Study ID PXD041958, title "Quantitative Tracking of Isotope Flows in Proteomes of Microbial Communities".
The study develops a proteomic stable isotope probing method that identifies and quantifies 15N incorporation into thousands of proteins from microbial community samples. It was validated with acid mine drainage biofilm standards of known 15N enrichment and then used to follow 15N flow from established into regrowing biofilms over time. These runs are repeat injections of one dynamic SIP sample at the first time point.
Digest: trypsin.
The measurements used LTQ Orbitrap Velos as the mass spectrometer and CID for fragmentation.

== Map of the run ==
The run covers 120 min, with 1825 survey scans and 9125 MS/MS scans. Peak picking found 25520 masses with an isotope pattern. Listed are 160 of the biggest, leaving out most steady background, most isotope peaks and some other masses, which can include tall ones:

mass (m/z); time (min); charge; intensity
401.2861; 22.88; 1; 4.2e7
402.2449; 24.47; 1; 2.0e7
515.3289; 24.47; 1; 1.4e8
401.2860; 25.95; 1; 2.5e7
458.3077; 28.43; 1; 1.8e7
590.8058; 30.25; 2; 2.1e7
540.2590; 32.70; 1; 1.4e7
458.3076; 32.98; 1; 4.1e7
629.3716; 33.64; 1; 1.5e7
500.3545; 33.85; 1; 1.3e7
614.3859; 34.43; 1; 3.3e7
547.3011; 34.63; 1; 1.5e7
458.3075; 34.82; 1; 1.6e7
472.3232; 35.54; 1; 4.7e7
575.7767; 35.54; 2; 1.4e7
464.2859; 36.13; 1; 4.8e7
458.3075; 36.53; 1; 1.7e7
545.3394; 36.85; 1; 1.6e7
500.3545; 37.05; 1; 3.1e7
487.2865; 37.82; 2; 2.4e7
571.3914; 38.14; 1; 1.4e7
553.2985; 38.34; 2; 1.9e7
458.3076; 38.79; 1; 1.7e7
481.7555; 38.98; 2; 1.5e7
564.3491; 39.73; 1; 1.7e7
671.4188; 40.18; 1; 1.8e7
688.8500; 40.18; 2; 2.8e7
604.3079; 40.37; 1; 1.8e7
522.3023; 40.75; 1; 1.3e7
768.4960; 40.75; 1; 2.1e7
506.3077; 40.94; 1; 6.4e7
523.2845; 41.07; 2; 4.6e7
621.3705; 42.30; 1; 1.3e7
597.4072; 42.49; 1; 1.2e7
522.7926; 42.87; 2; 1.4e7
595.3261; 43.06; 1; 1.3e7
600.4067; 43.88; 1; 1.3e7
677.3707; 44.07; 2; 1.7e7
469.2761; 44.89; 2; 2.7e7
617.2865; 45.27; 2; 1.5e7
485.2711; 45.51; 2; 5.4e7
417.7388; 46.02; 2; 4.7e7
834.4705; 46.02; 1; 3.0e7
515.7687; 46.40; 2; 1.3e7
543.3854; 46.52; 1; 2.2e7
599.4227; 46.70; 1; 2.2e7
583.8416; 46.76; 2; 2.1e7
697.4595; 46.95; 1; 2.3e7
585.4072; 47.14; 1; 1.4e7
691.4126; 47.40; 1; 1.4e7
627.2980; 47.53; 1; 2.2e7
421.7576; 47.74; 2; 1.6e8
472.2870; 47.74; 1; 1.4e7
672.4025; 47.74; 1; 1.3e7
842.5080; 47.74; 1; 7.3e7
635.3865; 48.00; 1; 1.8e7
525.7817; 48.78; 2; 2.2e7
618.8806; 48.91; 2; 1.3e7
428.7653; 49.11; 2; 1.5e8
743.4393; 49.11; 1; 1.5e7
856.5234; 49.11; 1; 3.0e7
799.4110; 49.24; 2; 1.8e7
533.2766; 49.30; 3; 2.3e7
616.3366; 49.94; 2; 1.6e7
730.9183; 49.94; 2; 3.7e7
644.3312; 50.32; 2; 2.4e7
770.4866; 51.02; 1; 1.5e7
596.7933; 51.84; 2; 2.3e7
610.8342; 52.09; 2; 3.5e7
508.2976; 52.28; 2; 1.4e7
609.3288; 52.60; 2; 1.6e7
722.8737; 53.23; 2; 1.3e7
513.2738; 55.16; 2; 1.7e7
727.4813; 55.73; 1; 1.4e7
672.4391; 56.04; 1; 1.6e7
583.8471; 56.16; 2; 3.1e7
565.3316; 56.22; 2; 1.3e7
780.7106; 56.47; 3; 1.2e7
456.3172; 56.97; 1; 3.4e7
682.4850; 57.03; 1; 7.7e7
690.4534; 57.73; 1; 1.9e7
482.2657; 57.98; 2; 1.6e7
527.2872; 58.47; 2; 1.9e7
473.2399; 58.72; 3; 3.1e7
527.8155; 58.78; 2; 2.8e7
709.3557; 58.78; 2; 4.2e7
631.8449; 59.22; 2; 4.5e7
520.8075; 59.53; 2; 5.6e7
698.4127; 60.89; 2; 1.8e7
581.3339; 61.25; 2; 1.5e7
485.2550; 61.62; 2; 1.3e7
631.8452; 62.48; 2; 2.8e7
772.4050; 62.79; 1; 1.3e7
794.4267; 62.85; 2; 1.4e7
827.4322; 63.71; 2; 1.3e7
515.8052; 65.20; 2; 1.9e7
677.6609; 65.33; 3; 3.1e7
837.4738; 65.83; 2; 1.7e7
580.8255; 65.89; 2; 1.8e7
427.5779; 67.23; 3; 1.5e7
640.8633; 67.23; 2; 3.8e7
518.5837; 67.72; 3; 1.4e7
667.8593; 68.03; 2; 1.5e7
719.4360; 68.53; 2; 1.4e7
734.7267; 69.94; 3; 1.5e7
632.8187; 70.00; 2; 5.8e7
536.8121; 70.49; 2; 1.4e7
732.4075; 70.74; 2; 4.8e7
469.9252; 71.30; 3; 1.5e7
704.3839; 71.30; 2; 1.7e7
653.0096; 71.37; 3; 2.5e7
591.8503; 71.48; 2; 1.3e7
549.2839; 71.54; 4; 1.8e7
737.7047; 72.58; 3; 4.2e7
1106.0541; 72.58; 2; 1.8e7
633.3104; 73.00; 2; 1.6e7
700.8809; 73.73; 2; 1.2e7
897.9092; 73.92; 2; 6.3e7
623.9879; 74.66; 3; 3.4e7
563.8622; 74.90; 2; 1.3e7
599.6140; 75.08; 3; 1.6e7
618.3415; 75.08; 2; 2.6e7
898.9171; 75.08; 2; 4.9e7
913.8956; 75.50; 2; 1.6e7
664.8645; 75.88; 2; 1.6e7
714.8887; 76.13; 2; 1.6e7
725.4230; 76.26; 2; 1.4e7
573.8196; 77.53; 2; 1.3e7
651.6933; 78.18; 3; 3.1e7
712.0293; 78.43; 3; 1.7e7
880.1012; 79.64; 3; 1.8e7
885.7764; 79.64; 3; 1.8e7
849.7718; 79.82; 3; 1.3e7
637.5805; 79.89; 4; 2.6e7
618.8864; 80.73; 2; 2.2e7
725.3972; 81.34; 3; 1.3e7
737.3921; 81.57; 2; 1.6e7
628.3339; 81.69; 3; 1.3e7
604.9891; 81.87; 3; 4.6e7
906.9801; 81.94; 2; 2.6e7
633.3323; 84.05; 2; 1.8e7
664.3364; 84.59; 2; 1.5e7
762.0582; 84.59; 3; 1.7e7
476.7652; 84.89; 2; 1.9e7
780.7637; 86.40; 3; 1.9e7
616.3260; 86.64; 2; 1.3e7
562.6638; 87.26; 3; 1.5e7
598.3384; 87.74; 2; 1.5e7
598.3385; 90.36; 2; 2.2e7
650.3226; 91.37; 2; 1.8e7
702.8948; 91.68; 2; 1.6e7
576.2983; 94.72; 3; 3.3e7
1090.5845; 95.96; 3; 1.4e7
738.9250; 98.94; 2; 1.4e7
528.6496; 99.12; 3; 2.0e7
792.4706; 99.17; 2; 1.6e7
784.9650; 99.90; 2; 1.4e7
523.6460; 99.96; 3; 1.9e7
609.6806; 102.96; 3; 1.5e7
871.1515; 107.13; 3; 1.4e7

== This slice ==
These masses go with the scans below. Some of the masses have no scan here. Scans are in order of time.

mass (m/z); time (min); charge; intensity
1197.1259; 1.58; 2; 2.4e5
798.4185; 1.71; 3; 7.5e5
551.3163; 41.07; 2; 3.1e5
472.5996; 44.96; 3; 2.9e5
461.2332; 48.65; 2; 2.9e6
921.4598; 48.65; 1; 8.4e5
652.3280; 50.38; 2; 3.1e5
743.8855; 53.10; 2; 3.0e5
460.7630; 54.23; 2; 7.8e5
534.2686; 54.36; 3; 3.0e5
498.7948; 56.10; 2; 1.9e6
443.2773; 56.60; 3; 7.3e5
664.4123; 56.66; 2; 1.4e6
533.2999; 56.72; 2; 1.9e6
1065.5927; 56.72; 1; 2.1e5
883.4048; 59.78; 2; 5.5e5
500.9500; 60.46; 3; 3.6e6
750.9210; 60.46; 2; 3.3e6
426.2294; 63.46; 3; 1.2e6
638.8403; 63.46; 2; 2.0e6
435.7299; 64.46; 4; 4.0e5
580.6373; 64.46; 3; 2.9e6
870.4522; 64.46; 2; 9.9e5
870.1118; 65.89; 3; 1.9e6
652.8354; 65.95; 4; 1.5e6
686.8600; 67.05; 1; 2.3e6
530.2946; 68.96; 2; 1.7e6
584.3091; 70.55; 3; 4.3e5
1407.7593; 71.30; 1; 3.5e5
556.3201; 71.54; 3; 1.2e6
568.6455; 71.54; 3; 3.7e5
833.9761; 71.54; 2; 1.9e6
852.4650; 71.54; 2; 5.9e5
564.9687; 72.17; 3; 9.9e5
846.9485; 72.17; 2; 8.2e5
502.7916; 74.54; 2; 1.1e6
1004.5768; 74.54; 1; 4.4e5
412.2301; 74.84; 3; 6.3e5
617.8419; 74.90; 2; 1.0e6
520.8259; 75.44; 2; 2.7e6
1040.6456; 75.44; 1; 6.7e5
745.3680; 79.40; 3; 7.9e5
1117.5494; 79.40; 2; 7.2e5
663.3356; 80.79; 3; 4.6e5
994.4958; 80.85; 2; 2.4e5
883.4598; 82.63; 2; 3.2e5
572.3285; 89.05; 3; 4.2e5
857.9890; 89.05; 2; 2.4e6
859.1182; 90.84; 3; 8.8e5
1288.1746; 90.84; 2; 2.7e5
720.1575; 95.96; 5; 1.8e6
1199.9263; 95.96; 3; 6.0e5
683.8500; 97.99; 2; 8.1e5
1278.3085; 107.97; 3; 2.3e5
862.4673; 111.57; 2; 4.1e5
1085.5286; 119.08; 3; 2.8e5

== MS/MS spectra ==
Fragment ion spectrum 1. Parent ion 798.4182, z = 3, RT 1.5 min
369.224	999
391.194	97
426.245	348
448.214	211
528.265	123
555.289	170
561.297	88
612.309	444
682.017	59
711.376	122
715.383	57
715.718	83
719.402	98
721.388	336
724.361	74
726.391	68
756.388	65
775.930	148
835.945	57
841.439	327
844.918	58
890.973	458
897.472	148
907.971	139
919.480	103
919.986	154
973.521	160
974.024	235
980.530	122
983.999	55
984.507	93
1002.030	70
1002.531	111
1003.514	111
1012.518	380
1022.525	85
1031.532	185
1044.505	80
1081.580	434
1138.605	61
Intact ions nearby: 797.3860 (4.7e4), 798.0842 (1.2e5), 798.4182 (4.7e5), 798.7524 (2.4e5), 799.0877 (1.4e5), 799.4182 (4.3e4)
Plausible peptides:
* TEPLSPELLSAMLEAVVGEGPPR isolated at M+1, 0.90
Peak identities: 369.224 y3; 426.245 y4; 528.265 b5; 555.289 y5; 612.309 y6; 711.376 y7; 721.388 y21^3+; 980.530 b9; 1081.580 y21^2+; 1138.605 b11

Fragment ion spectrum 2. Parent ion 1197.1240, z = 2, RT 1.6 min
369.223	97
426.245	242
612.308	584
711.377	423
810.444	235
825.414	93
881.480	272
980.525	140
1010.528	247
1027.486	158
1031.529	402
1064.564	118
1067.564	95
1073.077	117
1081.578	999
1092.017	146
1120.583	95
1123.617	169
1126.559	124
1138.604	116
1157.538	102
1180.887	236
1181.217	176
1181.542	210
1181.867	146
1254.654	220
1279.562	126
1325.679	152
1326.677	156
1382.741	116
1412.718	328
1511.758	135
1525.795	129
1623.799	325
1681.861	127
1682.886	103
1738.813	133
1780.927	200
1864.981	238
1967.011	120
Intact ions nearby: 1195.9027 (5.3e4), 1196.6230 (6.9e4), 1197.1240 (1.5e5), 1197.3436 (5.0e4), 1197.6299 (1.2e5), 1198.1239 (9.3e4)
Plausible peptides:
* AFLPLLN(+0.98)PQ(+0.98)ASIVAMTYLGSER, 0.90
Peak identities: 825.414 y7; 1027.486 y9; 1031.529 y19^2+; 1067.564 b10; 1126.559 y10; 1326.677 y12; 1623.799 y15; 1738.813 y16
Looks chimeric with: TEPLSPELLSAMLEAVVGEGPPR (2+, m/z 1196.63): 369.223 y3; 426.245 y4; 612.308 y6; 711.377 y7; 810.444 y8; 881.480 y9; 980.525 b9; 1010.528 y10; 1123.617 y11; 1138.604 b11; 1254.654 y12; 1325.679 y13; 1412.718 y14; 1511.758 b14; 1525.795 y15; 1681.861 b16; 1780.927 b17; 1864.981 y18; 1967.011 b19

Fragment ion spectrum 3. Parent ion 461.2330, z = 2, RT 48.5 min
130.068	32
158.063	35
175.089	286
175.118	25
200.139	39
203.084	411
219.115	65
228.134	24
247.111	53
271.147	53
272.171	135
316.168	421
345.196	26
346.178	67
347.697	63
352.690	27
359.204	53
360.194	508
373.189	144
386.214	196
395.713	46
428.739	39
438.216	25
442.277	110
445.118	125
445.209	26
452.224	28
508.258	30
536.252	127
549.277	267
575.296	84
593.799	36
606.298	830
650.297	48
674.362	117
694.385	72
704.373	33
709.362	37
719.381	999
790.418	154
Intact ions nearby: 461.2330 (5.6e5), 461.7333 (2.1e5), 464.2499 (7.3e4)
Plausible peptides:
* MALGYNPR, 0.99
Peak identities: 175.089 a2; 175.118 y1; 203.084 b2; 272.171 y2; 316.168 b3; 345.196 a4; 360.194 y6^2+; 373.189 b4; 386.214 y3; 395.713 y7^2+; 452.224 precursor-H2O^2+; 508.258 a5; 536.252 b5; 549.277 y4; 606.298 y5; 650.297 b6; 719.381 y6; 790.418 y7

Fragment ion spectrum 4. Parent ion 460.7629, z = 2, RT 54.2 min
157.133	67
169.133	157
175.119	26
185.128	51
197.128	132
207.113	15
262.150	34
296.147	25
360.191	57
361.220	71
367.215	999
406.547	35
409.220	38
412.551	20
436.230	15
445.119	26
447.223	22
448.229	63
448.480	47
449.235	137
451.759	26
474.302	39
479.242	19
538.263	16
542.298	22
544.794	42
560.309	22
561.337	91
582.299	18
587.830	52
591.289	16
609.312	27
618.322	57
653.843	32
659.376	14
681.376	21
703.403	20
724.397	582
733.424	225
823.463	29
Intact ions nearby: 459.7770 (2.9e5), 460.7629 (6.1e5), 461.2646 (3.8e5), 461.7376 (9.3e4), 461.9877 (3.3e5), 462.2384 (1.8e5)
Plausible peptides:
* PVYSLVSR, 0.99
Peak identities: 169.133 a2; 175.119 y1; 197.128 b2; 262.150 y2; 360.191 b3; 361.220 y3; 447.223 b4; 451.759 precursor-H2O^2+; 474.302 y4; 542.298 b5-H2O; 560.309 b5; 561.337 y5; 659.376 b6; 724.397 y6; 823.463 y7

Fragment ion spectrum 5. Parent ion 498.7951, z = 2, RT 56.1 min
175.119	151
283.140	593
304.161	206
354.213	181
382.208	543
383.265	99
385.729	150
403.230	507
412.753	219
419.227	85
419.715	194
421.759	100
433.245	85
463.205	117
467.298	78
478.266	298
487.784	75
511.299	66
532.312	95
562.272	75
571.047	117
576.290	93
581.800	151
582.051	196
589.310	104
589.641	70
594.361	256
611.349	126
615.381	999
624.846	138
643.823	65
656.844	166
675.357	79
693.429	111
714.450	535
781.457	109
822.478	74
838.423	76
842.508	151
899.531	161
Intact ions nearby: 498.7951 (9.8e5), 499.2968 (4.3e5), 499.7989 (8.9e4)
Plausible peptides:
* PGQVLVVER, 0.99
Peak identities: 175.119 y1; 283.140 b3; 304.161 y2; 354.213 a4; 382.208 b4; 403.230 y3; 412.753 y7-H2O^2+; 421.759 y7^2+; 478.266 b5-NH3; 594.361 b6; 615.381 y5; 693.429 b7; 714.450 y6; 822.478 b8; 842.508 y7; 899.531 y8

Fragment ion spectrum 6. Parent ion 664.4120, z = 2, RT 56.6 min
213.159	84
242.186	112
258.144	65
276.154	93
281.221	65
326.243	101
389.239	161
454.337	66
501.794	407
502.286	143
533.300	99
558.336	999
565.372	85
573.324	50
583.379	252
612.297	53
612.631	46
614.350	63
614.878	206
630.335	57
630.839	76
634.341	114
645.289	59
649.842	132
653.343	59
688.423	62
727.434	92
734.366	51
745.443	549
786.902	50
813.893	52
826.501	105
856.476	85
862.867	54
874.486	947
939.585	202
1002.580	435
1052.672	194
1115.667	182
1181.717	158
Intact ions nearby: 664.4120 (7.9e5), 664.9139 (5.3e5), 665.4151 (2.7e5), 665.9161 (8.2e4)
Plausible peptides:
* VLIKEGSVIIEK, 0.99
Peak identities: 213.159 b2; 242.186 internal-IK; 258.144 y2-H2O; 276.154 y2; 326.243 b3; 389.239 y3; 454.337 b4; 501.794 y9^2+; 558.336 y10^2+; 565.372 b5-H2O; 583.379 b5; 614.878 y11^2+; 688.423 y6; 727.434 b7; 745.443 y7; 826.501 b8; 856.476 y8-H2O; 874.486 y8; 939.585 b9; 1002.580 y9; 1052.672 b10; 1115.667 y10; 1181.717 b11

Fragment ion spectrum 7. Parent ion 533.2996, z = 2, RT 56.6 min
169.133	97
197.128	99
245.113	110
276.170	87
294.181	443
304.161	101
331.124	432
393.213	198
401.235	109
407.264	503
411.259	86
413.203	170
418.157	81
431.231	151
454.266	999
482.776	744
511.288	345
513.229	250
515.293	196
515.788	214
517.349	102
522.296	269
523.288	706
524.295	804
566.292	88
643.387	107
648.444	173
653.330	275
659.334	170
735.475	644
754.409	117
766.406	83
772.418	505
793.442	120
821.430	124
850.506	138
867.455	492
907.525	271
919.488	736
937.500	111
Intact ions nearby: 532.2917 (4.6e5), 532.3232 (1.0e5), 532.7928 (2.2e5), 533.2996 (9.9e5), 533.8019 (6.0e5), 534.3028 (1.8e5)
Plausible peptides:
* TGGDSLKLFK, 0.99
Peak identities: 276.170 y2-H2O; 294.181 y2; 331.124 b4; 407.264 y3; 418.157 b5; 454.266 y8^2+; 482.776 y9^2+; 513.229 b6-H2O; 517.349 y4-H2O; 524.295 precursor-H2O^2+; 648.444 y5; 659.334 b7; 735.475 y6; 754.409 b8-H2O; 772.418 b8; 850.506 y7; 907.525 y8; 919.488 b9

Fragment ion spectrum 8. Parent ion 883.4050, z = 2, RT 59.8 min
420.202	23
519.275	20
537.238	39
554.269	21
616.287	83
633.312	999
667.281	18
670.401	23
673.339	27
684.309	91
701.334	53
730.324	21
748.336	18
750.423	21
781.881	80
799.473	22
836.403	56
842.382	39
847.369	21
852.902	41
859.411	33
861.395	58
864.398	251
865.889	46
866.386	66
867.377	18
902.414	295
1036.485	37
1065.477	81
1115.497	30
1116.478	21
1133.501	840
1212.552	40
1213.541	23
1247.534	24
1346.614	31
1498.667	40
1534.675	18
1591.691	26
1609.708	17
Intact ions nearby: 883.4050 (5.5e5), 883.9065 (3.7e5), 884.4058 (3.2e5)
Plausible peptides:
* (-17.03)-QRGTQFYPGDNVGMGR, 0.99
Peak identities: 420.202 y4; 519.275 y5; 537.238 b5-NH3; 554.269 b5; 616.287 y6-NH3; 633.312 y6; 673.339 a6; 684.309 b6-NH3; 701.334 b6; 730.324 y7-H2O; 748.336 y7; 836.403 a7; 847.369 b7-NH3; 864.398 b7; 902.414 y9; 1065.477 y10; 1115.497 b10-H2O; 1116.478 b10-NH3; 1133.501 b10; 1212.552 y11; 1247.534 b11; 1346.614 b12; 1498.667 y14; 1534.675 b14; 1591.691 b15

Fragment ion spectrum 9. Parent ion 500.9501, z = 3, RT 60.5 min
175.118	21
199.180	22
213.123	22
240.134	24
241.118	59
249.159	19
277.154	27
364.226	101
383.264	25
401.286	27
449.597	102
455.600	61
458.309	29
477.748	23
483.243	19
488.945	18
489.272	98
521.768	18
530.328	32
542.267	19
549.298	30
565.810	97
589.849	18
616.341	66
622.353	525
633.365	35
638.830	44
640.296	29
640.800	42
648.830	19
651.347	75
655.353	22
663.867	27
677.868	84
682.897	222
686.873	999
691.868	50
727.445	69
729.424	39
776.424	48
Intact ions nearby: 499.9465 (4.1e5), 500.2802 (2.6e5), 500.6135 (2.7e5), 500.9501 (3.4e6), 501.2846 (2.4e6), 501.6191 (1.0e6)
Plausible peptides:
* KEIQ(+0.98)SLRDELIR, 0.98
Peak identities: 175.118 y1; 240.134 b2-H2O; 241.118 b2-NH3; 401.286 y3; 477.748 b8-NH3^2+; 483.243 b4-NH3; 530.328 y4; 542.267 b9-NH3^2+; 565.810 y9^2+; 622.353 y10^2+; 655.353 b11-NH3^2+; 663.867 b11^2+; 677.868 y11-H2O^2+; 686.873 y11^2+

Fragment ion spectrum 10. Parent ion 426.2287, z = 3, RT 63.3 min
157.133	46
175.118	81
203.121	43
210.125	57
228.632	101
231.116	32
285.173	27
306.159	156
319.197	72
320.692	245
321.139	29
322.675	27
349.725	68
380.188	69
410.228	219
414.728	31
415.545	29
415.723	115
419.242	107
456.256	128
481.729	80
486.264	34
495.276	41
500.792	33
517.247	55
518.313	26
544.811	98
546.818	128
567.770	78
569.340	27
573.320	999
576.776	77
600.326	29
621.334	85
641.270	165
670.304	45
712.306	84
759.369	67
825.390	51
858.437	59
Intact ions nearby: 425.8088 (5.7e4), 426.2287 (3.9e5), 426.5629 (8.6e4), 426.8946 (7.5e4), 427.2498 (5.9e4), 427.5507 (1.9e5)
Plausible peptides:
* MGVKVQ(+0.98)DVIMR, 0.95
Peak identities: 175.118 y1; 210.125 y3^2+; 306.159 y2; 322.675 b6^2+; 380.188 b7^2+; 419.242 y3; 486.264 b9^2+; 495.276 y8^2+; 518.313 y4; 544.811 y9^2+; 573.320 y10^2+; 759.369 b7; 858.437 b8

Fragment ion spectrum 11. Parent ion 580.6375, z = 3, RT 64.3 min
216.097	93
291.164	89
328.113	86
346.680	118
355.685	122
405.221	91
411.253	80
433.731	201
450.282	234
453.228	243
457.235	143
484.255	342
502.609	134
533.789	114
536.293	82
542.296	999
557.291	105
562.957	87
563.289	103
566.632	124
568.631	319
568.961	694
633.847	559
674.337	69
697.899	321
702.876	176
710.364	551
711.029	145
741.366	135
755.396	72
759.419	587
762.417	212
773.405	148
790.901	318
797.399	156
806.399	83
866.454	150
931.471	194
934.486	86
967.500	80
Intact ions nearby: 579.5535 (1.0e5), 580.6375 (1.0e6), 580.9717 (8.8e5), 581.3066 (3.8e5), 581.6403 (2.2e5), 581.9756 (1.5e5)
Plausible peptides:
* DTQ(+0.98)KTVVTGVEMFRK, 0.99
Peak identities: 291.164 y4^2+; 328.113 b3-H2O; 346.680 y5-H2O^2+; 355.685 y5^2+; 405.221 y6^2+; 433.731 y7^2+; 450.282 y3; 457.235 b9-H2O^2+; 484.255 y8^2+; 533.789 y9^2+; 542.296 y14^3+; 633.847 y11^2+; 674.337 b6; 697.899 y12^2+; 710.364 y5; 755.396 b7-H2O; 762.417 y13^2+; 773.405 b7; 797.399 b14^2+; 866.454 y7; 931.471 b9; 967.500 y8

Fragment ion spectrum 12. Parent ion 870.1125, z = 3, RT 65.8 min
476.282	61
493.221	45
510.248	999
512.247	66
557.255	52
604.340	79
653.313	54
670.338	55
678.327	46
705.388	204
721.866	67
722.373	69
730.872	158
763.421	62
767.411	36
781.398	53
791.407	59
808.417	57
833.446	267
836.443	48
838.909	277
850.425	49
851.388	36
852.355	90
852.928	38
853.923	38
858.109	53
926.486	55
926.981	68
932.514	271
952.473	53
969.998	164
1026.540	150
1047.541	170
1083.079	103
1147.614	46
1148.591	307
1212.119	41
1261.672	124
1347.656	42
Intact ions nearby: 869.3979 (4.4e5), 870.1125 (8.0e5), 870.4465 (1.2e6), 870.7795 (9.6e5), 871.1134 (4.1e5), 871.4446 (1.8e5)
Plausible peptides:
* ANQ(+0.98)ELLSKCSSGKLTDVQTQLSTR, 0.85
* AN(+0.98)QELLSKCSSGKLTDVQTQLSTR, 0.10
These differ only in where the modification sits.
Peak identities (first sequence): 476.282 y4; 557.255 b5; 604.340 y5; 653.313 b6-NH3; 670.338 b6; 705.388 y6; 721.866 b14-H2O^2+; 722.373 b14-H2O^2+ 13C; 730.872 b14^2+; 767.411 y14^2+; 781.398 b15^2+; 808.417 y22^3+; 833.446 y7; 838.909 b16^2+; 853.923 y16-NH3^2+; 926.486 y17^2+; 926.981 y17^2+ 13C; 932.514 y8; 952.473 b18^2+; 969.998 y18^2+; 1026.540 y19^2+; 1047.541 y9; 1083.079 y20^2+; 1148.591 y10; 1212.119 y22^2+; 1261.672 y11; 1347.656 b13

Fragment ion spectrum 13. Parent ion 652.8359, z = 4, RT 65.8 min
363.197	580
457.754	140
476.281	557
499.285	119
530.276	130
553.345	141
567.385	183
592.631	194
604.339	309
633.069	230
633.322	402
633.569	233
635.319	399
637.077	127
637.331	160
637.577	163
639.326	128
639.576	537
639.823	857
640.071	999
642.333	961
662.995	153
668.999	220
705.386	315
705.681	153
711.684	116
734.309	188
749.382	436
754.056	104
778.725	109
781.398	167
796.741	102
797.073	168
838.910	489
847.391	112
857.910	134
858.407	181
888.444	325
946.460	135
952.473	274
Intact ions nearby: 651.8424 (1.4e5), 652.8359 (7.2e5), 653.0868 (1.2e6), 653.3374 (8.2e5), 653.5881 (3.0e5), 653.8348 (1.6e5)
Plausible peptides:
* AN(+0.98)QELLSKCSSGKLTDVQTQLSTR, 0.45
* ANQ(+0.98)ELLSKCSSGKLTDVQTQLSTR, 0.40
* something unlisted, 0.15
These differ only in where the modification sits.
Peak identities (first sequence): 363.197 y3; 457.754 y8-H2O^2+; 476.281 y4; 592.631 b17^3+; 604.339 y5; 635.319 b18^3+; 668.999 b19^3+; 705.386 y6; 711.684 b20^3+; 749.382 b21^3+; 781.398 b15^2+; 838.910 b16^2+; 888.444 b17^2+; 952.473 b18^2+

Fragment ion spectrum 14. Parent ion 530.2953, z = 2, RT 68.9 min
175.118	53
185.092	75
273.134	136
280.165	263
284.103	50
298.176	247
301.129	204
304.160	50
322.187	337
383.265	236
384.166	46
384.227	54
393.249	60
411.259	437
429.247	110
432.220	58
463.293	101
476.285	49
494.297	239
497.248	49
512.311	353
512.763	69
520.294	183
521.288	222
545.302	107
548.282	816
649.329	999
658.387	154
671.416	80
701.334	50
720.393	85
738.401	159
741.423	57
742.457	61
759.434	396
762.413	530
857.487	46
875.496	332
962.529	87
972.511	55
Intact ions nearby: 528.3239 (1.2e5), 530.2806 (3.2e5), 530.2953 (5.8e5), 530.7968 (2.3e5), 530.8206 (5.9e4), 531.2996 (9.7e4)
Plausible peptides:
* PSLLTPEFR, 0.99
Peak identities: 175.118 y1; 185.092 b2; 280.165 b3-H2O; 298.176 b3; 322.187 y2; 383.265 a4; 393.249 b4-H2O; 411.259 b4; 429.247 y7-H2O^2+; 494.297 b5-H2O; 512.311 b5; 521.288 precursor-H2O^2+; 548.282 y4; 649.329 y5; 720.393 b7-H2O; 738.401 b7; 762.413 y6; 857.487 y7-H2O; 875.496 y7; 962.529 y8

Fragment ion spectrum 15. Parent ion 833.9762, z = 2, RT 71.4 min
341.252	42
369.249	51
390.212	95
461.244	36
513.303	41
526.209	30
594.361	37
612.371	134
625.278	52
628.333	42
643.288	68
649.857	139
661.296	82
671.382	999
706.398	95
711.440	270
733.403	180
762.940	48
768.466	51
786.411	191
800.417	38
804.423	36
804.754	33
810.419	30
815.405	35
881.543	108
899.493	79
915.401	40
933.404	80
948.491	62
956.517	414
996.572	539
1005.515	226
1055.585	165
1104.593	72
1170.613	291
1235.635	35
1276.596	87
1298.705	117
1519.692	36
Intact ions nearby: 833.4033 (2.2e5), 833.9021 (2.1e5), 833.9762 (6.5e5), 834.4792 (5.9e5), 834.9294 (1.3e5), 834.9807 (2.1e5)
Plausible peptides:
* AALIKDVGLDPLSQAR, 0.99
Peak identities: 341.252 a4; 369.249 b4; 461.244 y4; 594.361 b6-H2O; 612.371 b6; 649.857 y12^2+; 671.382 y6; 706.398 y13^2+; 711.440 b7; 762.940 y14^2+; 768.466 b8; 786.411 y7; 881.543 b9; 899.493 y8; 956.517 y9; 996.572 b10; 1055.585 y10; 1170.613 y11; 1298.705 y12

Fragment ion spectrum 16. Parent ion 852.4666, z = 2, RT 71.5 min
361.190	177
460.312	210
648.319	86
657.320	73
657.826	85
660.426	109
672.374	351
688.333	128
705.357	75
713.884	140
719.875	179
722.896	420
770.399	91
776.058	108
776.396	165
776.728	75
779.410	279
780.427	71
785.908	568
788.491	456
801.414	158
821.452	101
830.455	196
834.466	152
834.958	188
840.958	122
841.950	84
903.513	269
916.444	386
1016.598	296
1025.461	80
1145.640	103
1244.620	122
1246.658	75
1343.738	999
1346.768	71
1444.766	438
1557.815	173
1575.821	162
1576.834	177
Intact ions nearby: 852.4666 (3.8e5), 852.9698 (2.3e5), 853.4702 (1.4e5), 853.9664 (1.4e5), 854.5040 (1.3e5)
Plausible peptides:
* KMTPTEIDQSISILK, 0.99
Peak identities: 361.190 b3; 460.312 y4; 657.320 b12-H2O^2+; 657.826 b12-H2O^2+ 13C; 660.426 y6; 672.374 y12^2+; 688.333 b6; 713.884 y13-H2O^2+; 722.896 y13^2+; 770.399 b14-H2O^2+; 779.410 b14^2+; 788.491 y7; 801.414 b7; 903.513 y8; 916.444 b8; 1016.598 y9; 1145.640 y10; 1244.620 b11; 1343.738 y12; 1557.815 b14; 1575.821 y14; 1576.834 y14 13C

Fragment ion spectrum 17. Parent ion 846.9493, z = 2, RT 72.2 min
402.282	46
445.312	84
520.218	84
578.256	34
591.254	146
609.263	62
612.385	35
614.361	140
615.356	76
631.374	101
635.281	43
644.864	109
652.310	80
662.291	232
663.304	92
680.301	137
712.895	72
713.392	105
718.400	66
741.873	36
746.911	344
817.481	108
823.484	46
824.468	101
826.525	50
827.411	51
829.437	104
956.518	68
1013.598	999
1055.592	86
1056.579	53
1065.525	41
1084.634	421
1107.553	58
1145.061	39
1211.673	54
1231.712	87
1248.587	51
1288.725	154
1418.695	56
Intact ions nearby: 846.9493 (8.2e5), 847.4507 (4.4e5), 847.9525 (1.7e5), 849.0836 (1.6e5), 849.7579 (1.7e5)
Plausible peptides:
* AQ(+0.98)GFGFAPVSVADAVKK, 0.98
Peak identities: 445.312 y4; 591.254 b6-H2O; 609.263 b6; 631.374 y6; 644.864 y13^2+; 652.310 a7; 662.291 b7-H2O; 680.301 b7; 718.400 y14^2+; 746.911 y15^2+; 817.481 y8; 1013.598 y10; 1084.634 y11; 1231.712 y12; 1248.587 b13; 1288.725 y13; 1418.695 b15

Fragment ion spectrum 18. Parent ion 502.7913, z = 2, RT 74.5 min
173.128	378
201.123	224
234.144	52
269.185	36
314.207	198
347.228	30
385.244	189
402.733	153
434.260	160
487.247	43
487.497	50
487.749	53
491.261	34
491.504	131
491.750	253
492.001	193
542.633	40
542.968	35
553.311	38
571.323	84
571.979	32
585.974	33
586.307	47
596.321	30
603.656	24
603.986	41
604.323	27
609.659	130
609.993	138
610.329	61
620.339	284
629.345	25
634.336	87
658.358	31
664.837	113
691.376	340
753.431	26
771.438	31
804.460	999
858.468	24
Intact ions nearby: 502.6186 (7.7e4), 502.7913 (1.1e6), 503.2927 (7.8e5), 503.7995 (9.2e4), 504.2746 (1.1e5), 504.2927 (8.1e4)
Plausible peptides:
* SILAWSISK, 0.99
Peak identities: 173.128 a2; 201.123 b2; 234.144 y2; 314.207 b3; 347.228 y3; 385.244 b4; 402.733 y7^2+; 434.260 y4; 553.311 b5-H2O; 571.323 b5; 620.339 y5; 658.358 b6; 691.376 y6; 753.431 b7-H2O; 771.438 b7; 804.460 y7; 858.468 b8

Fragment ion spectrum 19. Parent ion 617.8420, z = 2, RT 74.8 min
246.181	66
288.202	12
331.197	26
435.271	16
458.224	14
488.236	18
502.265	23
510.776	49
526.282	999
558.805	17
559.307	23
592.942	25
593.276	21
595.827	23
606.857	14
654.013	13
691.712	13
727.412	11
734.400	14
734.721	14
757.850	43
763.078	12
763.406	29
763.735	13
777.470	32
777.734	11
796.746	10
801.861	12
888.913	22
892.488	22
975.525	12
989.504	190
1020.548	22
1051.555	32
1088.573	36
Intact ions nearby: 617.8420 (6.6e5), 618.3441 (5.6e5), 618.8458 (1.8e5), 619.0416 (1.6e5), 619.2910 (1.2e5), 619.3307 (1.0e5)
Plausible peptides:
* TIQDFLRDVK, 0.99
Peak identities: 246.181 y2; 458.224 b4; 502.265 y8-NH3^2+; 510.776 y8^2+; 558.805 y9-NH3^2+; 559.307 y9-NH3^2+ 13C; 892.488 y7; 989.504 b8; 1020.548 y8; 1088.573 b9

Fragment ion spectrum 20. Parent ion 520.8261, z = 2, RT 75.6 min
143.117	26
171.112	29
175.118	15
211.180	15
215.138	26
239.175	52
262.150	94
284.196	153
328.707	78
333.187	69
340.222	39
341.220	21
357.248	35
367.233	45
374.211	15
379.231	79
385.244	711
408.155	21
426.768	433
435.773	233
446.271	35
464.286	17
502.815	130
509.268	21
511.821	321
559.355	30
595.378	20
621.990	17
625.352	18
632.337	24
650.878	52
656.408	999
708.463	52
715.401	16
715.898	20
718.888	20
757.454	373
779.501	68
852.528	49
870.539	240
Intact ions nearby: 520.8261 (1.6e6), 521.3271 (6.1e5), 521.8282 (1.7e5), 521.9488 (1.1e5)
Plausible peptides:
* GILTPILASR, 0.99
Peak identities: 143.117 a2; 171.112 b2; 175.118 y1; 215.138 internal-LT; 262.150 y2; 284.196 b3; 328.707 y6^2+; 333.187 y3; 357.248 a4; 367.233 b4-H2O; 379.231 y7^2+; 385.244 b4; 426.768 y8-H2O^2+; 435.773 y8^2+; 446.271 y4; 464.286 b5-H2O; 511.821 precursor-H2O^2+; 559.355 y5; 595.378 b6; 656.408 y6; 708.463 b7; 757.454 y7; 779.501 b8; 852.528 y8-H2O; 870.539 y8

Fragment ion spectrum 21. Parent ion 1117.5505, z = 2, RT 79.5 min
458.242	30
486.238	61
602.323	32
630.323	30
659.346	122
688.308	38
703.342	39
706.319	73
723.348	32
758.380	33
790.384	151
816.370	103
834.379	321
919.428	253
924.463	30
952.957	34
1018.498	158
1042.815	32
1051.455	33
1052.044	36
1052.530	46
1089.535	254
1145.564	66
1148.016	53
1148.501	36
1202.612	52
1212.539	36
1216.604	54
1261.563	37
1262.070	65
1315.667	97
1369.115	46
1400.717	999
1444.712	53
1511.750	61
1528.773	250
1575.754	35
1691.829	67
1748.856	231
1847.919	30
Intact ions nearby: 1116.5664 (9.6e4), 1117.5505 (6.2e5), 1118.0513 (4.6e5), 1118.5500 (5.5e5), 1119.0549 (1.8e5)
Plausible peptides:
* MPSAVGYQPTLAVEMGGLQER, 0.99
Peak identities: 458.242 a5; 486.238 b5; 602.323 y5; 659.346 y6; 688.308 b7-H2O; 706.319 b7; 790.384 y7; 816.370 b8-H2O; 834.379 b8; 919.428 y8; 924.463 y17^2+; 1018.498 y9; 1089.535 y10; 1145.564 b11; 1202.612 y11; 1216.604 b12; 1315.667 b13; 1400.717 y13; 1444.712 b14; 1511.750 y14-NH3; 1528.773 y14; 1575.754 b15; 1691.829 y15; 1748.856 y16; 1847.919 y17

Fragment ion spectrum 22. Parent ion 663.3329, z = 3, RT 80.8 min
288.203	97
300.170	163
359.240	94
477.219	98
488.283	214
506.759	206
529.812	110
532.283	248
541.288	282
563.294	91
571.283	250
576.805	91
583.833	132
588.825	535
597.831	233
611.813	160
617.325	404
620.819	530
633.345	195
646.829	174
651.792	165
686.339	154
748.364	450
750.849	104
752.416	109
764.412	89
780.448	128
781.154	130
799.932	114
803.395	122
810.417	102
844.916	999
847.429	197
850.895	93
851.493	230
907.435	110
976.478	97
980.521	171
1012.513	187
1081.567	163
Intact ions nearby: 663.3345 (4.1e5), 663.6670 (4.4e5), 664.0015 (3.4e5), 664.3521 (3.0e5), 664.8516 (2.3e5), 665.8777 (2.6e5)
Plausible peptides:
* LWSGREPSVEVMEEALR, 0.99
Peak identities: 288.203 y2; 300.170 b2; 359.240 y3; 488.283 y4; 506.759 b9^2+; 571.283 b10^2+; 611.813 b11-H2O^2+; 617.325 y5; 620.819 b11^2+; 686.339 b12^2+; 748.364 y6; 750.849 b13^2+; 844.916 y15^2+; 847.429 y7; 850.895 b15^2+; 907.435 b16^2+; 976.478 y8; 1012.513 b9

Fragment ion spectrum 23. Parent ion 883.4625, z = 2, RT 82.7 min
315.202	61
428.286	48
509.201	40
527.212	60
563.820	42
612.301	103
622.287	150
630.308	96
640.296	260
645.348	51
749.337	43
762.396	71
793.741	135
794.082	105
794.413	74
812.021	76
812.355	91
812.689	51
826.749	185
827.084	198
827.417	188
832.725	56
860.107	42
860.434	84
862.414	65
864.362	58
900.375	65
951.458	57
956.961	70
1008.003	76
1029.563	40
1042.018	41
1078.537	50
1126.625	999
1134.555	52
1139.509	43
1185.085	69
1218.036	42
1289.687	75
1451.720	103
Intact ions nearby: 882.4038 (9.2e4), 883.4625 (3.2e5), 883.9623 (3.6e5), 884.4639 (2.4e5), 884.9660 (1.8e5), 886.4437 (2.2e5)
Plausible peptides:
* IESFYPGGPSFGVLPAK, 0.90
Peak identities: 315.202 y3; 428.286 y4; 527.212 internal-ESFY; 563.820 y12^2+; 612.301 a5; 622.287 b5-H2O; 640.296 b5; 645.348 y13^2+; 762.396 y15^2+; 1029.563 y11; 1126.625 y12; 1289.687 y13; 1451.720 b14

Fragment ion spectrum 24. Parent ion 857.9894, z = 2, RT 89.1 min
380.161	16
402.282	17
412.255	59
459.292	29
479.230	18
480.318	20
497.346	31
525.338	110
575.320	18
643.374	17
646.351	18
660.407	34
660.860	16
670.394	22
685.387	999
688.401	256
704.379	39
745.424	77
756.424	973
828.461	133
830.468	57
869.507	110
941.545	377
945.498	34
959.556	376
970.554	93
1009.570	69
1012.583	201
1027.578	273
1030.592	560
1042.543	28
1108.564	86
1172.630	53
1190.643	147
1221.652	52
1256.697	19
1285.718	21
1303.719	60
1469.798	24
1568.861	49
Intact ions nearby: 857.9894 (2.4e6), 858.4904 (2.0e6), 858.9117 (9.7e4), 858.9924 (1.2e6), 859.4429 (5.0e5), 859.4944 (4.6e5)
Plausible peptides:
* GGLAILYGTLAPEGGVVK, 0.99
Peak identities: 412.255 b5; 459.292 y5; 497.346 a6; 525.338 b6; 660.407 a7; 670.394 b7-H2O; 685.387 y7; 688.401 b7; 745.424 b8; 756.424 y8; 828.461 b9-H2O; 869.507 y9; 941.545 b10-H2O; 959.556 b10; 970.554 y10; 1009.570 y11-H2O; 1012.583 b11-H2O; 1027.578 y11; 1030.592 b11; 1172.630 y12-H2O; 1190.643 y12; 1256.697 b13; 1285.718 y13-H2O; 1303.719 y13; 1469.798 b16; 1568.861 b17

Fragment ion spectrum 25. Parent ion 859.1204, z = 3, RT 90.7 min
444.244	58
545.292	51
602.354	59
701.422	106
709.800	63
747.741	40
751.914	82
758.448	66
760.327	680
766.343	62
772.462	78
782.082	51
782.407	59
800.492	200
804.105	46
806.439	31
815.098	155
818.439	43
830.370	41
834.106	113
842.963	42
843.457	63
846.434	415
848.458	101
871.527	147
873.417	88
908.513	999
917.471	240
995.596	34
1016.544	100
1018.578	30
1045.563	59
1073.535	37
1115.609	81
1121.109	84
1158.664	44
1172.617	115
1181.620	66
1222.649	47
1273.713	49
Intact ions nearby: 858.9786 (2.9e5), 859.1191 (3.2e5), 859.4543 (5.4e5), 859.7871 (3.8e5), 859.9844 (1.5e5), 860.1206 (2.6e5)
Plausible peptides:
* FSQVLKDITDKNISLIPDNVCVGG, 0.90
Peak identities: 751.914 b13^2+; 760.327 y8; 818.439 b7; 842.963 b15-H2O^2+; 843.457 b15-NH3^2+; 873.417 y9; 908.513 b16^2+; 1073.535 y11; 1121.109 b20^2+; 1172.617 b21^2+

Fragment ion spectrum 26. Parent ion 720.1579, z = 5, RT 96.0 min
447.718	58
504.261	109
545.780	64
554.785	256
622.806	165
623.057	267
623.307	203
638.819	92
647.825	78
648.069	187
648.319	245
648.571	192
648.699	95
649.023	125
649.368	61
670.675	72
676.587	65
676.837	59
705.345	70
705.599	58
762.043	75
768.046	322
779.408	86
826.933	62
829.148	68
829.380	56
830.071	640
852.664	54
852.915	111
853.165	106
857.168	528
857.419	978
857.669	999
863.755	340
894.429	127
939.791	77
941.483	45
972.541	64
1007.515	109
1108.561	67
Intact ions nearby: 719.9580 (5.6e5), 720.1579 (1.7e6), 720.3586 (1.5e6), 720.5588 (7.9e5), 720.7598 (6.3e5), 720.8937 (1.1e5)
Plausible peptides:
* AVIDHSGVDITWEYEDIGLDCLKEHGTLLPEK isolated at M+1, 0.90
Peak identities: 447.718 b9^2+; 504.261 b10^2+; 545.780 b11-H2O^2+; 554.785 b11^2+; 623.307 b6; 638.819 b12-H2O^2+; 647.825 b12^2+; 670.675 y18^3+; 768.046 y20^3+; 779.408 b8; 826.933 y15^2+; 830.071 y21^3+; 863.755 y22^3+; 894.429 b9; 939.791 y24^3+; 1007.515 b10; 1108.561 b11

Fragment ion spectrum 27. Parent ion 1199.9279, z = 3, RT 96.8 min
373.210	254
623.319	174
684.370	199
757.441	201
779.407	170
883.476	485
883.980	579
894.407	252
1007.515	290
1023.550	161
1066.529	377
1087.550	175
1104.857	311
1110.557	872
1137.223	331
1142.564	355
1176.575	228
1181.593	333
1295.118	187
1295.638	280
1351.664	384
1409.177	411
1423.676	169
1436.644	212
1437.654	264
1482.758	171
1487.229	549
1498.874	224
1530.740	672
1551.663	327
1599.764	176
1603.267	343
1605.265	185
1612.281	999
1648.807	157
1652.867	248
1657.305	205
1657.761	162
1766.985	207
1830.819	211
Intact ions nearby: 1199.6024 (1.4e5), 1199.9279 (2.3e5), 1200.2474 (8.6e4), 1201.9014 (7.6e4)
Plausible peptides:
* AVIDHSGVDITWEYEDIGLDCLKEHGTLLPEK isolated at M+2, 0.90
Peak identities: 373.210 y3; 623.319 b6; 684.370 y12^2+; 757.441 y7; 779.407 b8; 883.476 y16^2+; 883.980 y16^2+ 13C; 1007.515 b10; 1023.550 y9; 1104.857 y29^3+; 1142.564 y20-H2O^2+; 1295.118 y22^2+; 1351.664 y23^2+; 1409.177 y24^2+; 1423.676 b13; 1482.758 y13; 1487.229 y26^2+; 1530.740 y27^2+; 1603.267 b29-H2O^2+; 1612.281 b29^2+; 1652.867 y15; 1830.819 b16

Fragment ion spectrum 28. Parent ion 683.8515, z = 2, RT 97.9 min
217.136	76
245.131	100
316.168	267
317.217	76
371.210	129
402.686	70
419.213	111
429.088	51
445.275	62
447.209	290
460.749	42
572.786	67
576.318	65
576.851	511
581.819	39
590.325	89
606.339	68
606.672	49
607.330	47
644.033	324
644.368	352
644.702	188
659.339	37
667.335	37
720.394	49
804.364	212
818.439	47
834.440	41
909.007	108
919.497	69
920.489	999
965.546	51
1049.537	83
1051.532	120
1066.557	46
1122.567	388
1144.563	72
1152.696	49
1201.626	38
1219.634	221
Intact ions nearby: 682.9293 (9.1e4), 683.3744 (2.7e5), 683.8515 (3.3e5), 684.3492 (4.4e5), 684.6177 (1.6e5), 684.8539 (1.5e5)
Plausible peptides:
* LMAMPFAQ(+0.98)LCIK, 0.35
* something unlisted, 0.65
Peak identities: 217.136 a2; 245.131 b2; 316.168 b3; 419.213 a4; 447.209 b4; 460.749 y8^2+; 659.339 y6-NH3; 920.489 y8; 1051.532 y9; 1122.567 y10

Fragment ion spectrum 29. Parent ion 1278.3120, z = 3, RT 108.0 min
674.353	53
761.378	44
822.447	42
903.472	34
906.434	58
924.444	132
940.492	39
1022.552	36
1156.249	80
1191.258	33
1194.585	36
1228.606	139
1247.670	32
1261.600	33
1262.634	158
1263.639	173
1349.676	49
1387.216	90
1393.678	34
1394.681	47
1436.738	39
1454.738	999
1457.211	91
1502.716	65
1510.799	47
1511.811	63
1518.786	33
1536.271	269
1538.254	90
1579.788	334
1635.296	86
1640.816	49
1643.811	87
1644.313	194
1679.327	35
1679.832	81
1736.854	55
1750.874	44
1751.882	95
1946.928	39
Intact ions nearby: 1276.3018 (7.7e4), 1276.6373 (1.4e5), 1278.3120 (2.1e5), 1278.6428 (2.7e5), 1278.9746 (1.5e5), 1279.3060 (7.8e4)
Plausible peptides:
* LFVDAQSYPLLEGAEVDYVENLYGSGFAIKNPNAK isolated at M+1, 0.90
Peak identities: 674.353 b6; 761.378 b7; 906.434 b8-H2O; 924.444 b8; 1191.258 y33^3+; 1228.606 y23^2+; 1247.670 b11; 1349.676 y25^2+; 1454.738 y27^2+; 1536.271 y28^2+; 1579.788 y29^2+; 1635.296 y30-NH3^2+; 1643.811 y30^2+; 1644.313 y30^2+ 13C; 1679.327 y31^2+; 1679.832 y31^2+ 13C; 1736.854 y32^2+; 1750.874 b32^2+

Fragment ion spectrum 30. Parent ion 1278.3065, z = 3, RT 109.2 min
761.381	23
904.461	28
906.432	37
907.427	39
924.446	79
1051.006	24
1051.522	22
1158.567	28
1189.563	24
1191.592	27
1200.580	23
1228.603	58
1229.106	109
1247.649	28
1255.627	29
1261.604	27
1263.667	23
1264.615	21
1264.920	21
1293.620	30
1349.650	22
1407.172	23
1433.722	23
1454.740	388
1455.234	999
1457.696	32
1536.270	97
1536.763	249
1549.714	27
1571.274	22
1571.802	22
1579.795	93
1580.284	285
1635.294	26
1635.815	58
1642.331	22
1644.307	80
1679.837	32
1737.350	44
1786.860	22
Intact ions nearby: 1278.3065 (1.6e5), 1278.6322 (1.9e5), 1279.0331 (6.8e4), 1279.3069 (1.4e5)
Plausible peptides:
* LFVDAQSYPLLEGAEVDYVEN(+0.98)LYGSGFAIKNPNAK, 0.25
* LFVDAQSYPLLEGAEVDYVENLYGSGFAIKNPN(+0.98)AK, 0.25
* LFVDAQSYPLLEGAEVDYVENLYGSGFAIKN(+0.98)PNAK, 0.25
* something unlisted, 0.25
These differ only in where the modification sits.
Peak identities (first sequence): 761.381 b7; 906.432 b8-H2O; 907.427 b8-NH3; 924.446 b8; 1051.006 y19^2+; 1158.567 y32^3+; 1191.592 y22-H2O^2+; 1200.580 y22^2+; 1229.106 y23^2+; 1247.649 b11; 1293.620 y24^2+; 1433.722 b13; 1455.234 y27^2+; 1536.763 y28^2+; 1571.274 y29-H2O^2+; 1580.284 y29^2+; 1635.294 y30-H2O^2+; 1635.815 y30-NH3^2+; 1644.307 y30^2+; 1679.837 y31^2+; 1737.350 y32^2+; 1786.860 y33^2+

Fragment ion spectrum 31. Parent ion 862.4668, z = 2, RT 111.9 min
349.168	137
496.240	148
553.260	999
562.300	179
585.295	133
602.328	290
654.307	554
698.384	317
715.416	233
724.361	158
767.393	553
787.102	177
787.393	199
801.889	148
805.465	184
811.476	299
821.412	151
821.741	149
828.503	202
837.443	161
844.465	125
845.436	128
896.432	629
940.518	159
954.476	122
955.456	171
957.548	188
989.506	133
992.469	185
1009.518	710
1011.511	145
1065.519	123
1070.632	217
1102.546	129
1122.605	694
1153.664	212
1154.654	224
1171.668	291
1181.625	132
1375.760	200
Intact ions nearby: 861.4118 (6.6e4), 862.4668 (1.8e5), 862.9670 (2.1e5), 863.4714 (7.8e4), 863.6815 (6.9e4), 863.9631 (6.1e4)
Plausible peptides:
* IFNNLLLELTGFDSK, 0.99
Peak identities: 349.168 y3; 496.240 y4; 553.260 y5; 585.295 b5-NH3; 602.328 b5; 654.307 y6; 698.384 b6-NH3; 715.416 b6; 767.393 y7; 811.476 b7-NH3; 828.503 b7; 896.432 y8; 940.518 b8-NH3; 957.548 b8; 1009.518 y9; 1070.632 b9; 1122.605 y10; 1153.664 b10-H2O; 1154.654 b10-NH3; 1171.668 b10; 1375.760 b12

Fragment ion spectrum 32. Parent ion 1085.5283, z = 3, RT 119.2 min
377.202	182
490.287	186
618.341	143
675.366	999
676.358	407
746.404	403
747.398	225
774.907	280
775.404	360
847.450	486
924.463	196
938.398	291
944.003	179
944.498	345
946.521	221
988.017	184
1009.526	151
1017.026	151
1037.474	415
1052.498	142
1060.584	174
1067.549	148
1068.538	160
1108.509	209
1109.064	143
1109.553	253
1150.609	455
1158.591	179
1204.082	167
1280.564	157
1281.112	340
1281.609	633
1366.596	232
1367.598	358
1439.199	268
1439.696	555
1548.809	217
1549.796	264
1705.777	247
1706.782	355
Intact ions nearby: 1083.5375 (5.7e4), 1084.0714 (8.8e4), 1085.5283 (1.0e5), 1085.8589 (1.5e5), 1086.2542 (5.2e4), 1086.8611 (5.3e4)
Plausible peptides:
* TSGEMFWVVSNGSPLQPAMVGFVSAGQITEK, 0.55
* something unlisted, 0.45
Peak identities: 377.202 y3; 490.287 y4; 618.341 y5; 675.366 y6; 746.404 y7; 938.398 b8; 1037.474 b9; 1109.553 y22^2+

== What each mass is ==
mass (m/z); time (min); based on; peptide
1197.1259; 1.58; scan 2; AFLPLLN(+0.98)PQ(+0.98)ASIVAMTYLGSER
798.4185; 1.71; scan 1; TEPLSPELLSAMLEAVVGEGPPR isolated at M+1
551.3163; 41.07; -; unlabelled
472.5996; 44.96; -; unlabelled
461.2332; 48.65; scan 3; MALGYNPR
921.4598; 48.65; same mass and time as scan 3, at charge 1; MALGYNPR
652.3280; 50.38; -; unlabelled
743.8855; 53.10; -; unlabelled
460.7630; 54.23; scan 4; PVYSLVSR
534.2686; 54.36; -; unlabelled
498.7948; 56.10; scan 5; PGQVLVVER
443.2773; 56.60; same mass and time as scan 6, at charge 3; VLIKEGSVIIEK
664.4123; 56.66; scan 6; VLIKEGSVIIEK
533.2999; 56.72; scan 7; TGGDSLKLFK
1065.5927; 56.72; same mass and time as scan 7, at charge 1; TGGDSLKLFK
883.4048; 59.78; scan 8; (-17.03)-QRGTQFYPGDNVGMGR
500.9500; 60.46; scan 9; KEIQ(+0.98)SLRDELIR
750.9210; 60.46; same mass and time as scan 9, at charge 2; KEIQ(+0.98)SLRDELIR
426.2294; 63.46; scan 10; MGVKVQ(+0.98)DVIMR
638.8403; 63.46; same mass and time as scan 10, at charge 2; MGVKVQ(+0.98)DVIMR
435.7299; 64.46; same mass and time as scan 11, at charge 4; DTQ(+0.98)KTVVTGVEMFRK
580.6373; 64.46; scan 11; DTQ(+0.98)KTVVTGVEMFRK
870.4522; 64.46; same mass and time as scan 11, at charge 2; DTQ(+0.98)KTVVTGVEMFRK
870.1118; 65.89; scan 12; ANQ(+0.98)ELLSKCSSGKLTDVQTQLSTR (site uncertain)
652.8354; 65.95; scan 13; AN(+0.98)QELLSKCSSGKLTDVQTQLSTR (only a guess)
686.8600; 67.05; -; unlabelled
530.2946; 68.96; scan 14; PSLLTPEFR
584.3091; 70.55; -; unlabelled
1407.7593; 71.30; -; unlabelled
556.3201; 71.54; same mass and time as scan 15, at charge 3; AALIKDVGLDPLSQAR
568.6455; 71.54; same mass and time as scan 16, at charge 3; KMTPTEIDQSISILK
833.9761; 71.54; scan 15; AALIKDVGLDPLSQAR
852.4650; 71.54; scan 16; KMTPTEIDQSISILK
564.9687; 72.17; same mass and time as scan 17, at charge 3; AQ(+0.98)GFGFAPVSVADAVKK
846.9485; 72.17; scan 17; AQ(+0.98)GFGFAPVSVADAVKK
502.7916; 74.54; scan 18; SILAWSISK
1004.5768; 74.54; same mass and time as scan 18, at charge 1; SILAWSISK
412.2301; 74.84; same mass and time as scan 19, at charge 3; TIQDFLRDVK
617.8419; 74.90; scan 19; TIQDFLRDVK
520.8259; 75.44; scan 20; GILTPILASR
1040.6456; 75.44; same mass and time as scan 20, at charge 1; GILTPILASR
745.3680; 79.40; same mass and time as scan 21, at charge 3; MPSAVGYQPTLAVEMGGLQER
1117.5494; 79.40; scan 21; MPSAVGYQPTLAVEMGGLQER
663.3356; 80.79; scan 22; LWSGREPSVEVMEEALR
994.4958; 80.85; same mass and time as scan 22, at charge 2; LWSGREPSVEVMEEALR
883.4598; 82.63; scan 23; IESFYPGGPSFGVLPAK
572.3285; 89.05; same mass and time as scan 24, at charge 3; GGLAILYGTLAPEGGVVK
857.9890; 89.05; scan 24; GGLAILYGTLAPEGGVVK
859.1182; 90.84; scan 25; FSQVLKDITDKNISLIPDNVCVGG
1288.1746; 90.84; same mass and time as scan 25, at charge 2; FSQVLKDITDKNISLIPDNVCVGG
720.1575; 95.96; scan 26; AVIDHSGVDITWEYEDIGLDCLKEHGTLLPEK isolated at M+1
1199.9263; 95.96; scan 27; AVIDHSGVDITWEYEDIGLDCLKEHGTLLPEK isolated at M+2
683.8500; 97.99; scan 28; LMAMPFAQ(+0.98)LCIK (only a guess)
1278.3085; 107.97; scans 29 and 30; LFVDAQSYPLLEGAEVDYVENLYGSGFAIKNPNAK isolated at M+1
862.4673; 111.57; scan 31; IFNNLLLELTGFDSK
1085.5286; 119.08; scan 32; TSGEMFWVVSNGSPLQPAMVGFVSAGQITEK (uncertain)